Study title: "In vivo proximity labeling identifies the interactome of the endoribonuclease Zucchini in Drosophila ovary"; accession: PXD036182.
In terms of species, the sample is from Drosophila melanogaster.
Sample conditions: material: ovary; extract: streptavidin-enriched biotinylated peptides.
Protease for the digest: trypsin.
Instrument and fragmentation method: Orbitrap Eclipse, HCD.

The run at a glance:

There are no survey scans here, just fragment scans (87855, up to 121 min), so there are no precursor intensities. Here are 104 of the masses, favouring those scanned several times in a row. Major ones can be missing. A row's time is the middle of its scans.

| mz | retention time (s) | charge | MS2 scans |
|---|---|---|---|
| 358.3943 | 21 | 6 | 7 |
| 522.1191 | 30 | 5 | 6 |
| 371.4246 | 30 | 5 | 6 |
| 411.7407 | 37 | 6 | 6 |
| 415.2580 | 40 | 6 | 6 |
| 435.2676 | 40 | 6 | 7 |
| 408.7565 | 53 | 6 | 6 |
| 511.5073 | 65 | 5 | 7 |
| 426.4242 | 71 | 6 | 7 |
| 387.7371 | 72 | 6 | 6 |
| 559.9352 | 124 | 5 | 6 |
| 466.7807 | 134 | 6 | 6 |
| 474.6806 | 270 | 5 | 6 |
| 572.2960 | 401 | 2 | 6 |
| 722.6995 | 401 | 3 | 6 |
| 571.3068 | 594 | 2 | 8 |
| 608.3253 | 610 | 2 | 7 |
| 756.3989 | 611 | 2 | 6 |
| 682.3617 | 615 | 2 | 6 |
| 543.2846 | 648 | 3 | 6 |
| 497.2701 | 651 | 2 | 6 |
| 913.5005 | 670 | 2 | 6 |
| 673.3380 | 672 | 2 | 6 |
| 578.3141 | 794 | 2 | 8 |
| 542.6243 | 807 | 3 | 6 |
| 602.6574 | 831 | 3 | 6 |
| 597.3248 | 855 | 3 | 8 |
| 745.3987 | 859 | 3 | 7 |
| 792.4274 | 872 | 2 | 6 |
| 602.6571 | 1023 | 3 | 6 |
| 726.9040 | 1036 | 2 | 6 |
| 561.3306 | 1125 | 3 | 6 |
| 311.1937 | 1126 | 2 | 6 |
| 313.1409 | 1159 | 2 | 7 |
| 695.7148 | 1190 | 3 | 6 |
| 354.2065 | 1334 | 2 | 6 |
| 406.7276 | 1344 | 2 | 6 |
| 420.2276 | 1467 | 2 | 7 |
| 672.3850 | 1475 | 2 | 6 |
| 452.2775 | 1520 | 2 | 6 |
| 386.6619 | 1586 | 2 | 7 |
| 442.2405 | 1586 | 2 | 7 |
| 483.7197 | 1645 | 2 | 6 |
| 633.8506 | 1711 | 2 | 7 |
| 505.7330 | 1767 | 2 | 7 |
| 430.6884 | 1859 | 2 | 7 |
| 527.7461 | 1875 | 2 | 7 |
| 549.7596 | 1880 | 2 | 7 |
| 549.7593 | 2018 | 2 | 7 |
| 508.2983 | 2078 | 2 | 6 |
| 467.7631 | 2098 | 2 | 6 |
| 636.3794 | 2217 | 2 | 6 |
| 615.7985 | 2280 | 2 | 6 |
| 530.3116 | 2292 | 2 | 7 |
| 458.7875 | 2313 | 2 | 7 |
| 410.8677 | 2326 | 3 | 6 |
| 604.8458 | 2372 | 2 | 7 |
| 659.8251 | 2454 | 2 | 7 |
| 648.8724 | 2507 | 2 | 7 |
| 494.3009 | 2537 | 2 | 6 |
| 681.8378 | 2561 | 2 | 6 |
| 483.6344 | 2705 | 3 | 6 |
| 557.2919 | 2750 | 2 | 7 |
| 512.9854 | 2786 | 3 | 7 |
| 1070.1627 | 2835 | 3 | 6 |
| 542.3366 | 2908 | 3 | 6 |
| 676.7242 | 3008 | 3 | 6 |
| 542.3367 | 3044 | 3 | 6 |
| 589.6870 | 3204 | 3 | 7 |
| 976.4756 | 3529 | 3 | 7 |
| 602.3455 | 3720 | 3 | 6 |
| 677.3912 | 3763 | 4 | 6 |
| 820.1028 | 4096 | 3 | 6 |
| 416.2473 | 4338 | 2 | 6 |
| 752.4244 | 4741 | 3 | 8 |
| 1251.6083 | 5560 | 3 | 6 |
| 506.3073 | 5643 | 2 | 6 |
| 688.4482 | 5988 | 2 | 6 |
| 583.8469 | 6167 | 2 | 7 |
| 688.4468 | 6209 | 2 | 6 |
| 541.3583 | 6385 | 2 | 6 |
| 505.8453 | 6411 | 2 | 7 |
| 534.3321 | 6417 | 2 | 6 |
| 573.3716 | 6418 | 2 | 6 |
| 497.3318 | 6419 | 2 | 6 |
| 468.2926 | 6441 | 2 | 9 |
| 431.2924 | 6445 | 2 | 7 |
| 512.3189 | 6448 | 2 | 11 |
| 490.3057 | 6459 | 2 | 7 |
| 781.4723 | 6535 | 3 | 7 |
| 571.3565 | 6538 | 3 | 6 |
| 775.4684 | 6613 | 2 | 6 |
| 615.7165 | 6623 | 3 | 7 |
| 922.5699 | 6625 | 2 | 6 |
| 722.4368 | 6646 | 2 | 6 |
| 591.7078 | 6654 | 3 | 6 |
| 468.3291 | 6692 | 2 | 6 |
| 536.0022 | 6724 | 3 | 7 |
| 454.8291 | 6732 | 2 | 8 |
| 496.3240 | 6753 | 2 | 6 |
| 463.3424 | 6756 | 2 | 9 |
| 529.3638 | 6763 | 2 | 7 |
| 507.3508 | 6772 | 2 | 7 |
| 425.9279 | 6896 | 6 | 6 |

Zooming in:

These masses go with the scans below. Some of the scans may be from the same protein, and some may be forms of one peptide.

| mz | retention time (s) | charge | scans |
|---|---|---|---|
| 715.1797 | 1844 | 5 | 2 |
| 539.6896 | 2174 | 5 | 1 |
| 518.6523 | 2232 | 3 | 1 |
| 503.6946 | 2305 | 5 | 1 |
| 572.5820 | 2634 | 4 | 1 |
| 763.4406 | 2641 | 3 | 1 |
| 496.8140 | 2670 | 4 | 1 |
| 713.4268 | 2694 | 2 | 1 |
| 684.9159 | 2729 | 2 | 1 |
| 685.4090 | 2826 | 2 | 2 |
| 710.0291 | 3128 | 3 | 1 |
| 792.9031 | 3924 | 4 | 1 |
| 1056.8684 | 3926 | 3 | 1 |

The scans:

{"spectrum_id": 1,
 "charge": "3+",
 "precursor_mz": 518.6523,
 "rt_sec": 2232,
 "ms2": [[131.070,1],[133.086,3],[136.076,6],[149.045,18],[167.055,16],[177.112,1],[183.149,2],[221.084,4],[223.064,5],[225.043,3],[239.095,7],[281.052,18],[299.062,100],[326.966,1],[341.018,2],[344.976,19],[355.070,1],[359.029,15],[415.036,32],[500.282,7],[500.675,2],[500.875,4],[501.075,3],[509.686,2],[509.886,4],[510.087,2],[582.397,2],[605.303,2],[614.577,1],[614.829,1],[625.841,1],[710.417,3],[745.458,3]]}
Ion assignments: 500.282: y4; 710.417: y6 +PI; 582.397: b5; 745.458: b6 +Y; 136.076: immonium Y
Possible peptides:
1) [Carbamidomethyl]-KAVIIYVPIPQQK	less likely, 25%
2) K[Carbamidomethyl]AVIIYVPIPQQK	less likely, 10%
3) other	more likely than not, 65%

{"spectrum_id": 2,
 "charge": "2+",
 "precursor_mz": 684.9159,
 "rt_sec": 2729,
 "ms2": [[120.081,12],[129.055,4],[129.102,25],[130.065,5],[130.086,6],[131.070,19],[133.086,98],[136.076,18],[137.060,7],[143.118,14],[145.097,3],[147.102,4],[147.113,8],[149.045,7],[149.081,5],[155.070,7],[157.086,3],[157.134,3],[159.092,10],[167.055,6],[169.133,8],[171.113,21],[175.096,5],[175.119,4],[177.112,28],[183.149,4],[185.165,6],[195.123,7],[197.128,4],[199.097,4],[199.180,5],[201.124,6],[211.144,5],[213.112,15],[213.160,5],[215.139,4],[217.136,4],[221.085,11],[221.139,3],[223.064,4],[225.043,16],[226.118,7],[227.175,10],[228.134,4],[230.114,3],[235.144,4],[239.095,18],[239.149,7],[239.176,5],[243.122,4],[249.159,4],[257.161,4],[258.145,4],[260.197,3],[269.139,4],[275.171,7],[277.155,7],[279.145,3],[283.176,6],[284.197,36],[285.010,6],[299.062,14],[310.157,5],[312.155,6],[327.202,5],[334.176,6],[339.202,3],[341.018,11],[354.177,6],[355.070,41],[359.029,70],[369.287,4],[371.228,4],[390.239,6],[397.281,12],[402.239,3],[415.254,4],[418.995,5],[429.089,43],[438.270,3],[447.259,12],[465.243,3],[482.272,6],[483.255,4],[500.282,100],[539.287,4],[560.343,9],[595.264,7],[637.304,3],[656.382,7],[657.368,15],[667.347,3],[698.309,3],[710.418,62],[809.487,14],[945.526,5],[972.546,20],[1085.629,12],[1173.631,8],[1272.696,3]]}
Ion assignments: 147.113: y1 +K; 275.171: y2 +Q; 500.282: y4 +PQ; 710.418: y6 +PI; 809.487: y7 +V; 972.546: y8 +Y; 1085.629: y9 +I; 171.113: b2 +AV; 284.197: b3 +I; 397.281: b4 +I; 560.343: b5 +Y; 129.102: y1-H2O; 130.086: y1-NH3; 257.161: y2-H2O; 258.145: y2-NH3; 482.272: y4-H2O; 483.255: y4-NH3; 143.118: a2; 369.287: a4; 339.202: int(IPQ); 354.177: int(PQQ); 390.239: int(IIY); 136.076: immonium Y
Possible peptides:
1) AVIIYVPIPQQK	almost certain, 99%

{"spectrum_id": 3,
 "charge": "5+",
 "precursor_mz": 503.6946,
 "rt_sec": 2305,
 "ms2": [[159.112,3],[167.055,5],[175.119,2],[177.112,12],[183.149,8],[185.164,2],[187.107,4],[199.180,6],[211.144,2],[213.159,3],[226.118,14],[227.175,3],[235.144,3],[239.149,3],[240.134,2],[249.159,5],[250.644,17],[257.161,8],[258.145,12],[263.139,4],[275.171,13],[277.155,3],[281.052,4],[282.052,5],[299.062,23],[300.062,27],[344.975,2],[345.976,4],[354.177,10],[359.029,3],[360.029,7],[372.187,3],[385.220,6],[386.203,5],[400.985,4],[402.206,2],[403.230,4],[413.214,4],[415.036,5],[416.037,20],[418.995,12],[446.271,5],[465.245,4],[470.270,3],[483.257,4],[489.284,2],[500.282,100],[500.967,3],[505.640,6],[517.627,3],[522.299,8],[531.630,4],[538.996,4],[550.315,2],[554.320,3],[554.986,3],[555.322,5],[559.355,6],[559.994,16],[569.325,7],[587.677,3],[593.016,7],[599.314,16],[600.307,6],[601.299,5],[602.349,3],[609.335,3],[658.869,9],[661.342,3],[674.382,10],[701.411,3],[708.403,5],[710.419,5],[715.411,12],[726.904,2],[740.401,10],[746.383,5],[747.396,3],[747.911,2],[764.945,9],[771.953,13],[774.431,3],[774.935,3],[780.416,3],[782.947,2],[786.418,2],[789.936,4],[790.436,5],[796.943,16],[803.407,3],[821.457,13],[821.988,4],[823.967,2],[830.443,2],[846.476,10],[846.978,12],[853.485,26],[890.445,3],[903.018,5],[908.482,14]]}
Against scan 2, the neutral mass is about 1145.62 Da heavier. Recurring here: that scan's y2, y4 and y6.
Ion assignments: 275.171: y2 +QK; 403.230: y3 +Q; 500.282: y4 +P; 250.644: y4^2; 710.419: y6 +PI; 470.270: b4; 599.314: b5 +E; 746.383: b6 +F; 803.407: b7 +G; 402.206: b7^2; 890.445: b8 +S; 609.335: b11^2 +KKA; 658.869: b12^2 +V; 715.411: b13^2 +I; 771.953: b14^2 +I; 853.485: b15^2 +Y; 569.325: b15^3; 903.018: b16^2 +V; 602.349: b16^3; 257.161: y2-H2O; 258.145: y2-NH3; 385.220: y3-H2O; 386.203: y3-NH3; 483.257: y4-NH3; 354.177: int(PQQ)
Possible peptides:
1) AREIEFGSKKAVIIYVPIPQQK	almost certain, 99%

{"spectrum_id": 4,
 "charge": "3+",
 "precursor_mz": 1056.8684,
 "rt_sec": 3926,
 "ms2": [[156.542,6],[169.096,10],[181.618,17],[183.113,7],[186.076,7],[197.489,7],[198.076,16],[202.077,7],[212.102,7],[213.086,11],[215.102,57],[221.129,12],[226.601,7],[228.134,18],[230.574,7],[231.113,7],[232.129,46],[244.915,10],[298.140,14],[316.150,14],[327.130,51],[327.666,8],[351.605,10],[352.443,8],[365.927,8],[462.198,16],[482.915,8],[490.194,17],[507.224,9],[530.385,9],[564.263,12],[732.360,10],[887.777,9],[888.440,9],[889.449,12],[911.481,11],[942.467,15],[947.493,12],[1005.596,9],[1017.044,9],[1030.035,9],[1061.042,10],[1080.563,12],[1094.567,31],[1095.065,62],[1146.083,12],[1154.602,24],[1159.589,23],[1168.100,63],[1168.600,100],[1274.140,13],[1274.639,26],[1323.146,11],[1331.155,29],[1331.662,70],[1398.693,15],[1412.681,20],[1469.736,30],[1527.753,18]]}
Ion assignments: 232.129: y2 +NV; 215.102: b2 +VD; 316.150: b3 +T; 564.263: b5 +FT; 1094.567: b19^2; 1168.100: b20^2 +F; 1274.140: b22^2 +PD; 1331.155: b23^2 +N; 1412.681: b24^2 +Y; 298.140: b3-H2O; 732.360: b7-H2O; 1159.589: b20-NH3^2; 327.130: int(PDN); 490.194: int(PDNY); 1095.065: b19^2 iso1; 1168.600: b20^2 iso1; 1274.639: b22^2 iso1; 1331.662: b23^2 iso1
Possible peptides:
1) VDTFTSVYKKLTGRDVTFEFPDNYLNV	highly likely, 90%

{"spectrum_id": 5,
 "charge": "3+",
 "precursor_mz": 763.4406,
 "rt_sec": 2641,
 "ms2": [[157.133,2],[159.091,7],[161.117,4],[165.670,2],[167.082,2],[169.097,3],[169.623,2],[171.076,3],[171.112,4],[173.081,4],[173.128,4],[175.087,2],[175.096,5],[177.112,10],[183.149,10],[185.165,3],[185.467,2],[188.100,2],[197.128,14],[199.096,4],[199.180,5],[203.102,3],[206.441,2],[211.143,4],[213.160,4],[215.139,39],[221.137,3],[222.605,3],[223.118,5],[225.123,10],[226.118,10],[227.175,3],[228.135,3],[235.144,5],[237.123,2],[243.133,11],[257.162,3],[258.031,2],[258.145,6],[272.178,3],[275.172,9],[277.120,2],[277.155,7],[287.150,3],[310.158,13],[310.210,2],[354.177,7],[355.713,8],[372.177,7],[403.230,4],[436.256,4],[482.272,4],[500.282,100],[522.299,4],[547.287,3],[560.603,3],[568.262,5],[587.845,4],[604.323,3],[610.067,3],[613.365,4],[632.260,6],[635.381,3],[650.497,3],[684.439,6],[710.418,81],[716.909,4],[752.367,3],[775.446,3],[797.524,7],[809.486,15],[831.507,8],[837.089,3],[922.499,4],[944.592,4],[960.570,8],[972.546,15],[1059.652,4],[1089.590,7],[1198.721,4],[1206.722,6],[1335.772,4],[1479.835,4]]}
Ion assignments: 275.172: y2 +QK; 403.230: y3 +Q; 500.282: y4 +P; 613.365: y5 +I; 710.418: y6 +P; 355.713: y6^2; 809.486: y7 +V; 972.546: y8 +Y; 1198.721: y10 +II; 243.133: b2 +EI; 372.177: b3 +E; 1089.590: b10; 257.162: y2-H2O; 258.145: y2-NH3; 482.272: y4-H2O; 225.123: b2-H2O; 215.139: a2; 171.112: int(AV); 183.149: int(PI-CO); 185.165: int(VI-CO); 197.128: int(VP); 199.180: int(II-CO); 211.143: int(PI); 213.160: int(VI); 226.118: int(PQ); 227.175: int(II); 277.120: int(EF); 277.155: int(IY); 310.210: int(VPI); 354.177: int(PQQ); 436.256: int(PIPQ)
Possible peptides:
1) EIEFGSKKAVIIYVPIPQQK as its M+1 isotope	almost certain, 99%

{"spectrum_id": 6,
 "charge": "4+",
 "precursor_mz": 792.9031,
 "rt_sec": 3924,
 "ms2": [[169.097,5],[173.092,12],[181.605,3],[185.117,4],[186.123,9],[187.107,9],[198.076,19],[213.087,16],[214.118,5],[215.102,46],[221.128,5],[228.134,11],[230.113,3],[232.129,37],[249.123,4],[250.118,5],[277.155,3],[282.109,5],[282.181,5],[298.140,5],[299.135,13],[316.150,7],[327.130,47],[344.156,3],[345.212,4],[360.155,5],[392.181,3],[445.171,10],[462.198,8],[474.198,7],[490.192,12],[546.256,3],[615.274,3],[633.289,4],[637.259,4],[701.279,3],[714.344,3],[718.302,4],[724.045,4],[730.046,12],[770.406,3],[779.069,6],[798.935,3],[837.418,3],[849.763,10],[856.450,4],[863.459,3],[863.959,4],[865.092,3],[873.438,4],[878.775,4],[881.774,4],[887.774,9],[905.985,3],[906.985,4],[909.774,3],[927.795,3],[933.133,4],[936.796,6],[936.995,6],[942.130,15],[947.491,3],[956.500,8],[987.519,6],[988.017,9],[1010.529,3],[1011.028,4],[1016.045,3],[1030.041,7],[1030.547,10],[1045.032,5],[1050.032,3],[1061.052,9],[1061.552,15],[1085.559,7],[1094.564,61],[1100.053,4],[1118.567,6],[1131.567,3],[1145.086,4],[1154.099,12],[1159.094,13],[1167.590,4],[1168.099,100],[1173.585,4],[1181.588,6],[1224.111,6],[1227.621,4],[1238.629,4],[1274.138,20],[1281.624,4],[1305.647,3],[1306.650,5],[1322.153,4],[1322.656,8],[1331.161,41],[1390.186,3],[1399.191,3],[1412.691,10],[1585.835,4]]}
The same neutral mass as scan 4, at another charge and at about the same time. Recurring here: scan 4's b2, b3, b19^2, b20^2, b22^2, b23^2, b24^2 and y2.
Ion assignments: 232.129: y2 +NV; 345.212: y3 +L; 215.102: b2 +VD; 316.150: b3 +T; 798.935: b14^2; 856.450: b15^2 +D; 905.985: b16^2 +V; 1030.041: b18^2 +TF; 1094.564: b19^2 +E; 730.046: b19^3; 1168.099: b20^2 +F; 779.069: b20^3; 1274.138: b22^2 +PD; 849.763: b22^3; 1331.161: b23^2 +N; 887.774: b23^3; 1412.691: b24^2 +Y; 942.130: b24^3; 214.118: y2-H2O; 298.140: b3-H2O; 546.256: b5-H2O; 633.289: b6-H2O; 1085.559: b19-H2O^2; 1159.094: b20-H2O^2; 1322.153: b23-H2O^2; 1322.656: b23-NH3^2; 187.107: a2; 213.087: int(PD); 221.128: int(TF-CO); 228.134: int(LN); 249.123: int(TF); 277.155: int(YL); 327.130: int(PDN); 360.155: int(FPD); 474.198: int(FPDN); 490.192: int(PDNY); 1030.547: b18^2 iso1
Possible peptides:
1) VDTFTSVYKKLTGRDVTFEFPDNYLNV	almost certain, 99%

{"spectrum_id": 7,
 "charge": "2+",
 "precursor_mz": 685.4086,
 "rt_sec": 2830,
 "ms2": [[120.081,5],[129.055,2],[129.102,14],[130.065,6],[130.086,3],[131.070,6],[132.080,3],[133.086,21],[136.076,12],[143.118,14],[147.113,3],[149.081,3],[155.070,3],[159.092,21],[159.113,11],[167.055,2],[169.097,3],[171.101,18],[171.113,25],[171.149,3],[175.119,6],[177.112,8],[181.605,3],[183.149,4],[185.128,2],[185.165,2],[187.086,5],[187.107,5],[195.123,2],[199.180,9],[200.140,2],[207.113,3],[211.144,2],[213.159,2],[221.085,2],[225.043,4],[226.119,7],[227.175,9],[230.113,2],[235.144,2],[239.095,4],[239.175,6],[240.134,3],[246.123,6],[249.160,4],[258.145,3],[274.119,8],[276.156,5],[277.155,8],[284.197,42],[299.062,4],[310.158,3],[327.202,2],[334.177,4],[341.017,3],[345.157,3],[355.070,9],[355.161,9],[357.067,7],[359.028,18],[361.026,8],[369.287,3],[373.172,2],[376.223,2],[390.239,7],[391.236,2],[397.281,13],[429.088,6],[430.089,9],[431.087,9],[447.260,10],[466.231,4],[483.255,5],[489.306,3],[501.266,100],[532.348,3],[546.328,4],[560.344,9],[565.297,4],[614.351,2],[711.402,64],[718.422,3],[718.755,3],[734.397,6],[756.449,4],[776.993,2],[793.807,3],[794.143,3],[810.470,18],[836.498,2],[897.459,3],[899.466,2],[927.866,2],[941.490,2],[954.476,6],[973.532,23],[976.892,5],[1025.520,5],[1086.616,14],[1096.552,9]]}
Compared with scan 2, this peptide measures about 0.99 Da heavier. Recurring here: that scan's b2, b3, b4, b5 and y1. Shifted by that mass: scan 2's y2 to 276.156, y4 to 501.266, y6 to 711.402, y7 to 810.470, y8 to 973.532.
Ion assignments: 147.113: y1 +K; 276.156: y2 +Q[Deamidated]; 501.266: y4 +PQ; 614.351: y5 +I; 711.402: y6 +P; 810.470: y7 +V; 973.532: y8 +Y; 1086.616: y9 +I; 171.113: b2 +AV; 284.197: b3 +I; 397.281: b4 +I; 560.344: b5 +Y; 129.102: y1-H2O; 130.086: y1-NH3; 258.145: y2-H2O; 483.255: y4-H2O; 143.118: a2; 369.287: a4; 532.348: a5; 183.149: int(PI-CO); 185.165: int(VI-CO); 199.180: int(II-CO); 211.144: int(PI); 213.159: int(VI); 226.119: int(PQ); 227.175: int(II); 249.160: int(IY-CO); 277.155: int(IY); 355.161: int(PQQ[Deamidated]); 376.223: int(IYV); 390.239: int(IIY); 489.306: int(VIIY); 565.297: int(PIPQQ[Deamidated]); 136.076: immonium Y
Possible peptides:
1) AVIIYVPIPQQ[Deamidated]K	highly likely, 95%

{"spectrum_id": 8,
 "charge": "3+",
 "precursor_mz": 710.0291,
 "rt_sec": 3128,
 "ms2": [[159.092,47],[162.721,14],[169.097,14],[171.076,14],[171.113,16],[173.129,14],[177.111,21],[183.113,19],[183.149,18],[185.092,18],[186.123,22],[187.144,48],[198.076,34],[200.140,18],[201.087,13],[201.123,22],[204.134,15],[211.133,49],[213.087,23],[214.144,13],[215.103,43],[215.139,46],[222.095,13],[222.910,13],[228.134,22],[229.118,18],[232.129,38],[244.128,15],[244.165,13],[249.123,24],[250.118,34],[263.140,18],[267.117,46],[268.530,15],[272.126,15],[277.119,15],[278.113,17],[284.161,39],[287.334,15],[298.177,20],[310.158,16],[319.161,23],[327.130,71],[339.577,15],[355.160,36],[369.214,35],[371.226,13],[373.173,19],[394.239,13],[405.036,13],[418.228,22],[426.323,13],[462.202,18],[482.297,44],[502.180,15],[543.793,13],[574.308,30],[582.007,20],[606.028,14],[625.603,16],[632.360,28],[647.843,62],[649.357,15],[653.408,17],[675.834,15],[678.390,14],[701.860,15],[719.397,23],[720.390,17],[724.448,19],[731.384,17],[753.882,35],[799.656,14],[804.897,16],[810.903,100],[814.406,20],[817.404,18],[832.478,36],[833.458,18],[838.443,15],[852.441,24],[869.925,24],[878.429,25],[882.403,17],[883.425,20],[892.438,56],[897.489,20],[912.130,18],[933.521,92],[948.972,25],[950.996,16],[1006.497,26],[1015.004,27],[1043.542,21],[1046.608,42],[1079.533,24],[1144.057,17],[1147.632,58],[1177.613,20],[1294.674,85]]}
Relative to scan 6, the neutral mass is about 1040.52 Da lighter. The peaks in common include that scan's y2. Shifted by that mass, divided by the ion's charge: scan 6's b19^2 to 574.308 (b10^2 here), b20^2 to 647.843 (b11^2 here), b22^2 to 753.882 (b13^2 here), b23^2 to 810.903 (b14^2 here), b24^2 to 892.438 (b15^2 here).
Ion assignments: 232.129: y2 +NV; 574.308: b10^2; 1294.674: b11 +F; 647.843: b11^2; 753.882: b13^2 +PD; 810.903: b14^2 +N; 892.438: b15^2 +Y; 948.972: b16^2 +L; 215.103: y2-NH3; 883.425: b15-H2O^2; 327.130: int(PDN)
Possible peptides:
1) KLTGRDVTFEFPDNYLNV	highly likely, 90%
Apparently also in the isolation window: DGVTLTLSTLVDGK, 2+, precursor 709.89. Ions: 204.134: y2; 272.126: b3; 319.161: y3; 373.173: b4; 418.228: y4; 632.360: y6; 719.397: y7; 832.478: y8; 933.521: y9; 1046.608: y10

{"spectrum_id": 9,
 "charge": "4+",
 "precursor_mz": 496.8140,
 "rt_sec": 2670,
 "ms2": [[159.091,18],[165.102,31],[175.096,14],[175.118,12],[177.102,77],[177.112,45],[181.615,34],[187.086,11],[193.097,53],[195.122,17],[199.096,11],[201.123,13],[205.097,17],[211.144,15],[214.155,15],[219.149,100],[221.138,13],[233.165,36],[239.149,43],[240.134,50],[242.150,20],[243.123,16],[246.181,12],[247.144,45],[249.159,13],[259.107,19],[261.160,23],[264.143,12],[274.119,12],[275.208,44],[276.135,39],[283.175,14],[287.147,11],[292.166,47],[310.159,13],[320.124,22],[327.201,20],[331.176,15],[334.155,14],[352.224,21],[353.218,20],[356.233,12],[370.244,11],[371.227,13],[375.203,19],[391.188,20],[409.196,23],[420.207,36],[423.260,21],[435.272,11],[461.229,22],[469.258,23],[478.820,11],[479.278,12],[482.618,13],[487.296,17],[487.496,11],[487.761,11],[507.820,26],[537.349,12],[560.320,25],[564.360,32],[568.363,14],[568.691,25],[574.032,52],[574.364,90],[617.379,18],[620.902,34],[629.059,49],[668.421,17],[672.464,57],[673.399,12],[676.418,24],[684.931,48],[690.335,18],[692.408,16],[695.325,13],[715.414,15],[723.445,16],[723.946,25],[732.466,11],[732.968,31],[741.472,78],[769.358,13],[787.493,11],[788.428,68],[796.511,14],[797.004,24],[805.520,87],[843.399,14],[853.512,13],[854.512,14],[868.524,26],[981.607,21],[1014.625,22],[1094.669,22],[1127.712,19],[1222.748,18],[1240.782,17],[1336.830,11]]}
Ion assignments: 275.208: y2 +KK; 1014.625: y8; 507.820: y8^2; 1127.712: y9 +I; 564.360: y9^2; 620.902: y10^2 +I; 684.931: y11^2 +Q; 741.472: y12^2 +I; 805.520: y13^2 +K; 537.349: y13^3; 629.059: y15^3 +FQ; 247.144: b2 +VF; 375.203: b3 +Q; 676.418: y11-NH3^2; 732.466: y12-H2O^2; 796.511: y13-H2O^2; 797.004: y13-NH3^2; 219.149: a2; 353.218: int(LEK-H2O); 370.244: int(QKI); 371.227: int(LEK)
Possible peptides:
1) VFQKIQIILVRELEKK	almost certain, 99%

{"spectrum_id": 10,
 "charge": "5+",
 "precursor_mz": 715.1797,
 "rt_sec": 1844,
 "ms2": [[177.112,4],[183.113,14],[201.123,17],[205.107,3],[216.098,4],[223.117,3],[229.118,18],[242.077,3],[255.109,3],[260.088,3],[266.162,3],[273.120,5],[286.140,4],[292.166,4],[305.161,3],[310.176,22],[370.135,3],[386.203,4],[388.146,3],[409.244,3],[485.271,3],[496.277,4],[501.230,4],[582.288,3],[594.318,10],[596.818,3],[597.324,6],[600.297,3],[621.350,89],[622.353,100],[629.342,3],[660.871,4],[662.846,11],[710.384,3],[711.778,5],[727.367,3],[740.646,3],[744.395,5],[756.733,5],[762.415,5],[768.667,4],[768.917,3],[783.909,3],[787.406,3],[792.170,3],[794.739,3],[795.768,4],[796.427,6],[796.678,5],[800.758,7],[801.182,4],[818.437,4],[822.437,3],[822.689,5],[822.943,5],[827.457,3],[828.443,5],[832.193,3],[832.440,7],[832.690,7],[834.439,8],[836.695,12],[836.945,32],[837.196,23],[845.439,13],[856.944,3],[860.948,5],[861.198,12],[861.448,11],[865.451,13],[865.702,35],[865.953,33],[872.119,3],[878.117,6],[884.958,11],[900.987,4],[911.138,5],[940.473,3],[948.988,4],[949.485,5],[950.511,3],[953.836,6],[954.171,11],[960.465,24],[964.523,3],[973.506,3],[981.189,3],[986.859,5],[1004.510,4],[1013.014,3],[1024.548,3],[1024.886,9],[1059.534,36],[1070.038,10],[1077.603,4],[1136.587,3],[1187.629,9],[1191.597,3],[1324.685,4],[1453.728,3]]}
Ion assignments: 310.176: y2 +YK; 409.244: y3 +V; 496.277: y4 +S; 597.324: y5 +T; 744.395: y6 +F; 845.439: y7 +T; 960.465: y8 +D; 1059.534: y9 +V; 1187.629: y10 +K; 594.318: y10^2; 1324.685: y11 +H; 662.846: y11^2; 1453.728: y12 +E; 727.367: y12^2; 783.909: y13^2 +I; 834.439: y14^2 +T; 884.958: y15^2 +T; 948.988: y16^2 +Q; 1013.014: y17^2 +Q; 1070.038: y18^2 +N; 1191.597: y20^2 +DK; 794.739: y20^3; 878.117: y22^3 +HL; 911.138: y23^3 +V; 953.836: y24^3 +K; 986.859: y25^3 +V; 1024.548: y26^3 +L; 229.118: b2 +LD; 286.140: b3 +G; 501.230: b5 +SQ; 1077.603: b10; 292.166: y2-H2O; 940.473: y16-NH3^2; 1004.510: y17-NH3^2; 201.123: a2; 711.778: precursor-NH3^5; 242.077: int(DGS-H2O); 255.109: int(GSQ-H2O); 260.088: int(DGS); 273.120: int(GSQ); 386.203: int(GSQL); 388.146: int(DGSQ); 949.485: y16^2 iso1; 954.171: y24^3 iso1; 1024.886: y26^3 iso1
Possible peptides:
1) LDGSQLVKVHLDKNQQTTIEHKVDTFTSVYK	almost certain, 99%

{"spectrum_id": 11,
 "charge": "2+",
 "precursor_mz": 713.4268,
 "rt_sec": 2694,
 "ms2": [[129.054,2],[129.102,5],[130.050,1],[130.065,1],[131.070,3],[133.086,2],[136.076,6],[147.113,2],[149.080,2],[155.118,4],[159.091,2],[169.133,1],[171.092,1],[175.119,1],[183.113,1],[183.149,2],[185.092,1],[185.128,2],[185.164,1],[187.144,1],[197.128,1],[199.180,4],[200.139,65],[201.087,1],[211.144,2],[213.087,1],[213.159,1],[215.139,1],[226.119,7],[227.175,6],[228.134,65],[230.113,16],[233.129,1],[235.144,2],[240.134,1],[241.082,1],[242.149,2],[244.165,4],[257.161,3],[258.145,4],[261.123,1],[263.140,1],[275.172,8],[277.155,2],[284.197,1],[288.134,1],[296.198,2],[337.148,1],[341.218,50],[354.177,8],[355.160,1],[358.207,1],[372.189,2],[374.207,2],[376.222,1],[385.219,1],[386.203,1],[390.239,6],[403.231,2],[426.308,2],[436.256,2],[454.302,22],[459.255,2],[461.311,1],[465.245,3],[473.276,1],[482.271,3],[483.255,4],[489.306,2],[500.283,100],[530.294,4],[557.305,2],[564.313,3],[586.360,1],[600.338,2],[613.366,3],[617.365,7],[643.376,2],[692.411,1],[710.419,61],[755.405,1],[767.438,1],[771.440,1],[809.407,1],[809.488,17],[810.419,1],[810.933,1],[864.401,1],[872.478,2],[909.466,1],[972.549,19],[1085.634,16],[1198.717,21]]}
Against scan 2, the neutral mass is about 57.02 Da heavier. Shared peaks include that scan's y1, y2, y4, y6, y7, y8 and y9. Shifted by that mass: that scan's b2 to 228.134, b3 to 341.218, b4 to 454.302, b5 to 617.365.
Ion assignments: 147.113: y1 +K; 275.172: y2 +Q; 403.231: y3 +Q; 500.283: y4 +P; 613.366: y5 +I; 710.419: y6 +P; 809.488: y7 +V; 972.549: y8 +Y; 1085.634: y9 +I; 1198.717: y10 +I; 228.134: b2 +[Carbamidomethyl]-AV; 341.218: b3 +I; 454.302: b4 +I; 617.365: b5 +Y; 129.102: y1-H2O; 257.161: y2-H2O; 258.145: y2-NH3; 385.219: y3-H2O; 386.203: y3-NH3; 482.271: y4-H2O; 483.255: y4-NH3; 200.139: a2; 426.308: a4; 169.133: int(VP-CO); 183.149: int(PI-CO); 185.164: int(VI-CO); 197.128: int(VP); 199.180: int(II-CO); 211.144: int(PI); 213.159: int(VI); 226.119: int(PQ); 227.175: int(II); 235.144: int(YV-CO); 263.140: int(YV); 277.155: int(IY); 354.177: int(PQQ); 376.222: int(IYV); 390.239: int(IIY); 436.256: int(PIPQ); 473.276: int(IYVP); 489.306: int(VIIY); 564.313: int(PIPQQ); 136.076: immonium Y
Possible peptides:
1) [Carbamidomethyl]-AVIIYVPIPQQK	more likely than not, 70%
2) other	less likely, 30%

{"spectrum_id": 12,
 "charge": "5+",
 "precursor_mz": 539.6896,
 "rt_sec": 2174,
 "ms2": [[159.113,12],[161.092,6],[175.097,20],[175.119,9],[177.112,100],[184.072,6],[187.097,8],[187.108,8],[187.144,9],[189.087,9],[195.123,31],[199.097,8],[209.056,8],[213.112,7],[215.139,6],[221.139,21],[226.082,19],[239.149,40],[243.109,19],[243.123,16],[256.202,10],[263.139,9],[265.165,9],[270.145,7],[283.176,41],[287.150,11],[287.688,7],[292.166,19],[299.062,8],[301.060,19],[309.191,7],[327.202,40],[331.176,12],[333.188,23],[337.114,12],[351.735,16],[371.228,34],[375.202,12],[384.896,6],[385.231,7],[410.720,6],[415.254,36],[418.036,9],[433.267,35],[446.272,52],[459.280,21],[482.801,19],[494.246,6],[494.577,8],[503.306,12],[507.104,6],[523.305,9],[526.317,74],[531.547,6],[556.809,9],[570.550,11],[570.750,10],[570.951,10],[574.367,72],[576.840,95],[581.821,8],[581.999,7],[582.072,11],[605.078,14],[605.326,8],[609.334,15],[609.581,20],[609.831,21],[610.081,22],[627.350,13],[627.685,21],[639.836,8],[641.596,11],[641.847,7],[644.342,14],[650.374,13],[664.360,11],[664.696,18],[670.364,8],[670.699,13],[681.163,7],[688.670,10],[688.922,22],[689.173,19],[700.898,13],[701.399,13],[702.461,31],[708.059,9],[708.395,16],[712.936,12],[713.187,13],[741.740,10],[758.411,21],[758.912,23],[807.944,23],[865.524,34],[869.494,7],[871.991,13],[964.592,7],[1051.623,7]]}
Ion assignments: 175.119: y1 +R; 333.188: y3 +TG; 446.272: y4 +L; 574.367: y5 +K; 287.688: y5^2; 702.461: y6 +K; 351.735: y6^2; 865.524: y7 +Y; 433.267: y7^2; 964.592: y8 +V; 482.801: y8^2; 1051.623: y9 +S; 526.317: y9^2; 576.840: y10^2 +T; 384.896: y10^3; 650.374: y11^2 +F; 700.898: y12^2 +T; 758.411: y13^2 +D; 807.944: y14^2 +V; 871.991: y15^2 +K; 627.350: y16^3 +H; 670.364: y17^3 +E; 708.059: y18^3 +I; 741.740: y19^3 +T; 243.109: b2 +NQ; 226.082: b2-NH3; 385.231: y10^3 iso1; 627.685: y16^3 iso1; 670.699: y17^3 iso1; 701.399: y12^2 iso1; 708.395: y18^3 iso1; 758.912: y13^2 iso1
Possible peptides:
1) NQQTTIEHKVDTFTSVYKKLTGR	almost certain, 99%

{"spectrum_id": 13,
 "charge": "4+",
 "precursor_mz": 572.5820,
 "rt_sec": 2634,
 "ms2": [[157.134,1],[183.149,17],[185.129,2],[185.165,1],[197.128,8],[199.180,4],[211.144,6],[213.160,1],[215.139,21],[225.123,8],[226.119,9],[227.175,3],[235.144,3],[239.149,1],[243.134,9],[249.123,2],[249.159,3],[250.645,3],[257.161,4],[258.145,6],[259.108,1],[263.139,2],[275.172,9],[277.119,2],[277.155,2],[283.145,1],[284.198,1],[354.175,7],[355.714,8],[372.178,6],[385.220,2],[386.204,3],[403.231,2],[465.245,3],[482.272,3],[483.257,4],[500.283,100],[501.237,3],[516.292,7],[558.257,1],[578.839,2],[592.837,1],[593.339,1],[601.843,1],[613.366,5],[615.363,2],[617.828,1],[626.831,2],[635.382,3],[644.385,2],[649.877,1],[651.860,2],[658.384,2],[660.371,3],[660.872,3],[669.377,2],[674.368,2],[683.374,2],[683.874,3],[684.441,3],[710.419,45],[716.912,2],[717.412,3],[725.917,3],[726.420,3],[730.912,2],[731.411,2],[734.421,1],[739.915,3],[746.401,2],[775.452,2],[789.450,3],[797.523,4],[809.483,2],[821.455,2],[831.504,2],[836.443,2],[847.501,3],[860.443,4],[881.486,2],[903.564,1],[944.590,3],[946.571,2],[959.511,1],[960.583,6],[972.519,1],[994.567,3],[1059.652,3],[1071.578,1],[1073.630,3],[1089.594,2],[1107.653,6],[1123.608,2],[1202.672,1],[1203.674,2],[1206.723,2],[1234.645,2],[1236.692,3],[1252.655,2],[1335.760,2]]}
Relative to scan 3, the neutral mass is about 227.14 Da lighter. Shared peaks include scan 3's y2, y3, y4, y4^2 and y6. Moved by the same mass, divided by the ion's charge: scan 3's b4 to 243.134 (b2 here), b5 to 372.178 (b3 here), b13^2 to 601.843 (b11^2 here), b14^2 to 658.384 (b12^2 here), b15^2 to 739.915 (b13^2 here).
Ion assignments: 275.172: y2 +QK; 403.231: y3 +Q; 500.283: y4 +P; 250.645: y4^2; 613.366: y5 +I; 710.419: y6 +P; 355.714: y6^2; 809.483: y7 +V; 243.134: b2 +EI; 372.178: b3 +E; 1089.594: b10; 1202.672: b11 +I; 601.843: b11^2; 658.384: b12^2 +I; 739.915: b13^2 +Y; 789.450: b14^2 +V; 257.161: y2-H2O; 258.145: y2-NH3; 385.220: y3-H2O; 386.204: y3-NH3; 482.272: y4-H2O; 483.257: y4-NH3; 225.123: b2-H2O; 501.237: b4-H2O; 558.257: b5-H2O; 972.519: b9-H2O; 1071.578: b10-H2O; 592.837: b11-H2O^2; 649.877: b12-NH3^2; 730.912: b13-H2O^2; 215.139: a2; 183.149: int(PI-CO); 185.165: int(VI-CO); 197.128: int(VP); 199.180: int(II-CO); 211.144: int(PI); 213.160: int(VI); 226.119: int(PQ); 227.175: int(II); 235.144: int(YV-CO); 249.123: int(EF-CO); 249.159: int(IY-CO); 259.108: int(EF-H2O); 263.139: int(YV); 277.119: int(EF); 277.155: int(IY); 284.198: int(AVI); 354.175: int(PQQ); 593.339: b11-H2O^2 iso1; 731.411: b13-H2O^2 iso1; 1203.674: b11 iso1
Possible peptides:
1) EIEFGSKKAVIIYVPIPQQK	almost certain, 99%

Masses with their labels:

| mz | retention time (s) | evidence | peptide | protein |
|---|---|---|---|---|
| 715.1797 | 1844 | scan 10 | LDGSQLVKVHLDKNQQTTIEHKVDTFTSVYK | RpS7 |
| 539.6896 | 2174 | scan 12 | NQQTTIEHKVDTFTSVYKKLTGR | RpS7 |
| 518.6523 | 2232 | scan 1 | [Carbamidomethyl]-KAVIIYVPIPQQK (only a guess) | RpS7, if the peptide is right |
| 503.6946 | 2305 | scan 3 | AREIEFGSKKAVIIYVPIPQQK | RpS7 |
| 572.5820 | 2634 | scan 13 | EIEFGSKKAVIIYVPIPQQK | RpS7 |
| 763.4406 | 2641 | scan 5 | EIEFGSKKAVIIYVPIPQQK as its M+1 isotope | RpS7 |
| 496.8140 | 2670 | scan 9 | VFQKIQIILVRELEKK | RpS7 |
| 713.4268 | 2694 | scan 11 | [Carbamidomethyl]-AVIIYVPIPQQK (uncertain) | RpS7, if the peptide is right |
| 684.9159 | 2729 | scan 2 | AVIIYVPIPQQK | RpS7 |
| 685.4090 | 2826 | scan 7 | AVIIYVPIPQQ[Deamidated]K | RpS7 |
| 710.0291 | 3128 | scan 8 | KLTGRDVTFEFPDNYLNV | RpS7 |
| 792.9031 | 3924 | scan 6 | VDTFTSVYKKLTGRDVTFEFPDNYLNV | RpS7 |
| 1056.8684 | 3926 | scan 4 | VDTFTSVYKKLTGRDVTFEFPDNYLNV | RpS7 |

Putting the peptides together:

- Scans 2, 3, 4, 5, 6, 7, 8, 9, 10, 12 and 13: 8 peptides of Small ribosomal subunit protein eS7 (RpS7, Q9VA91). These scans cover residues 47-84 and 146-194 of its 194 residues. Scans 1 and 11 may belong here too.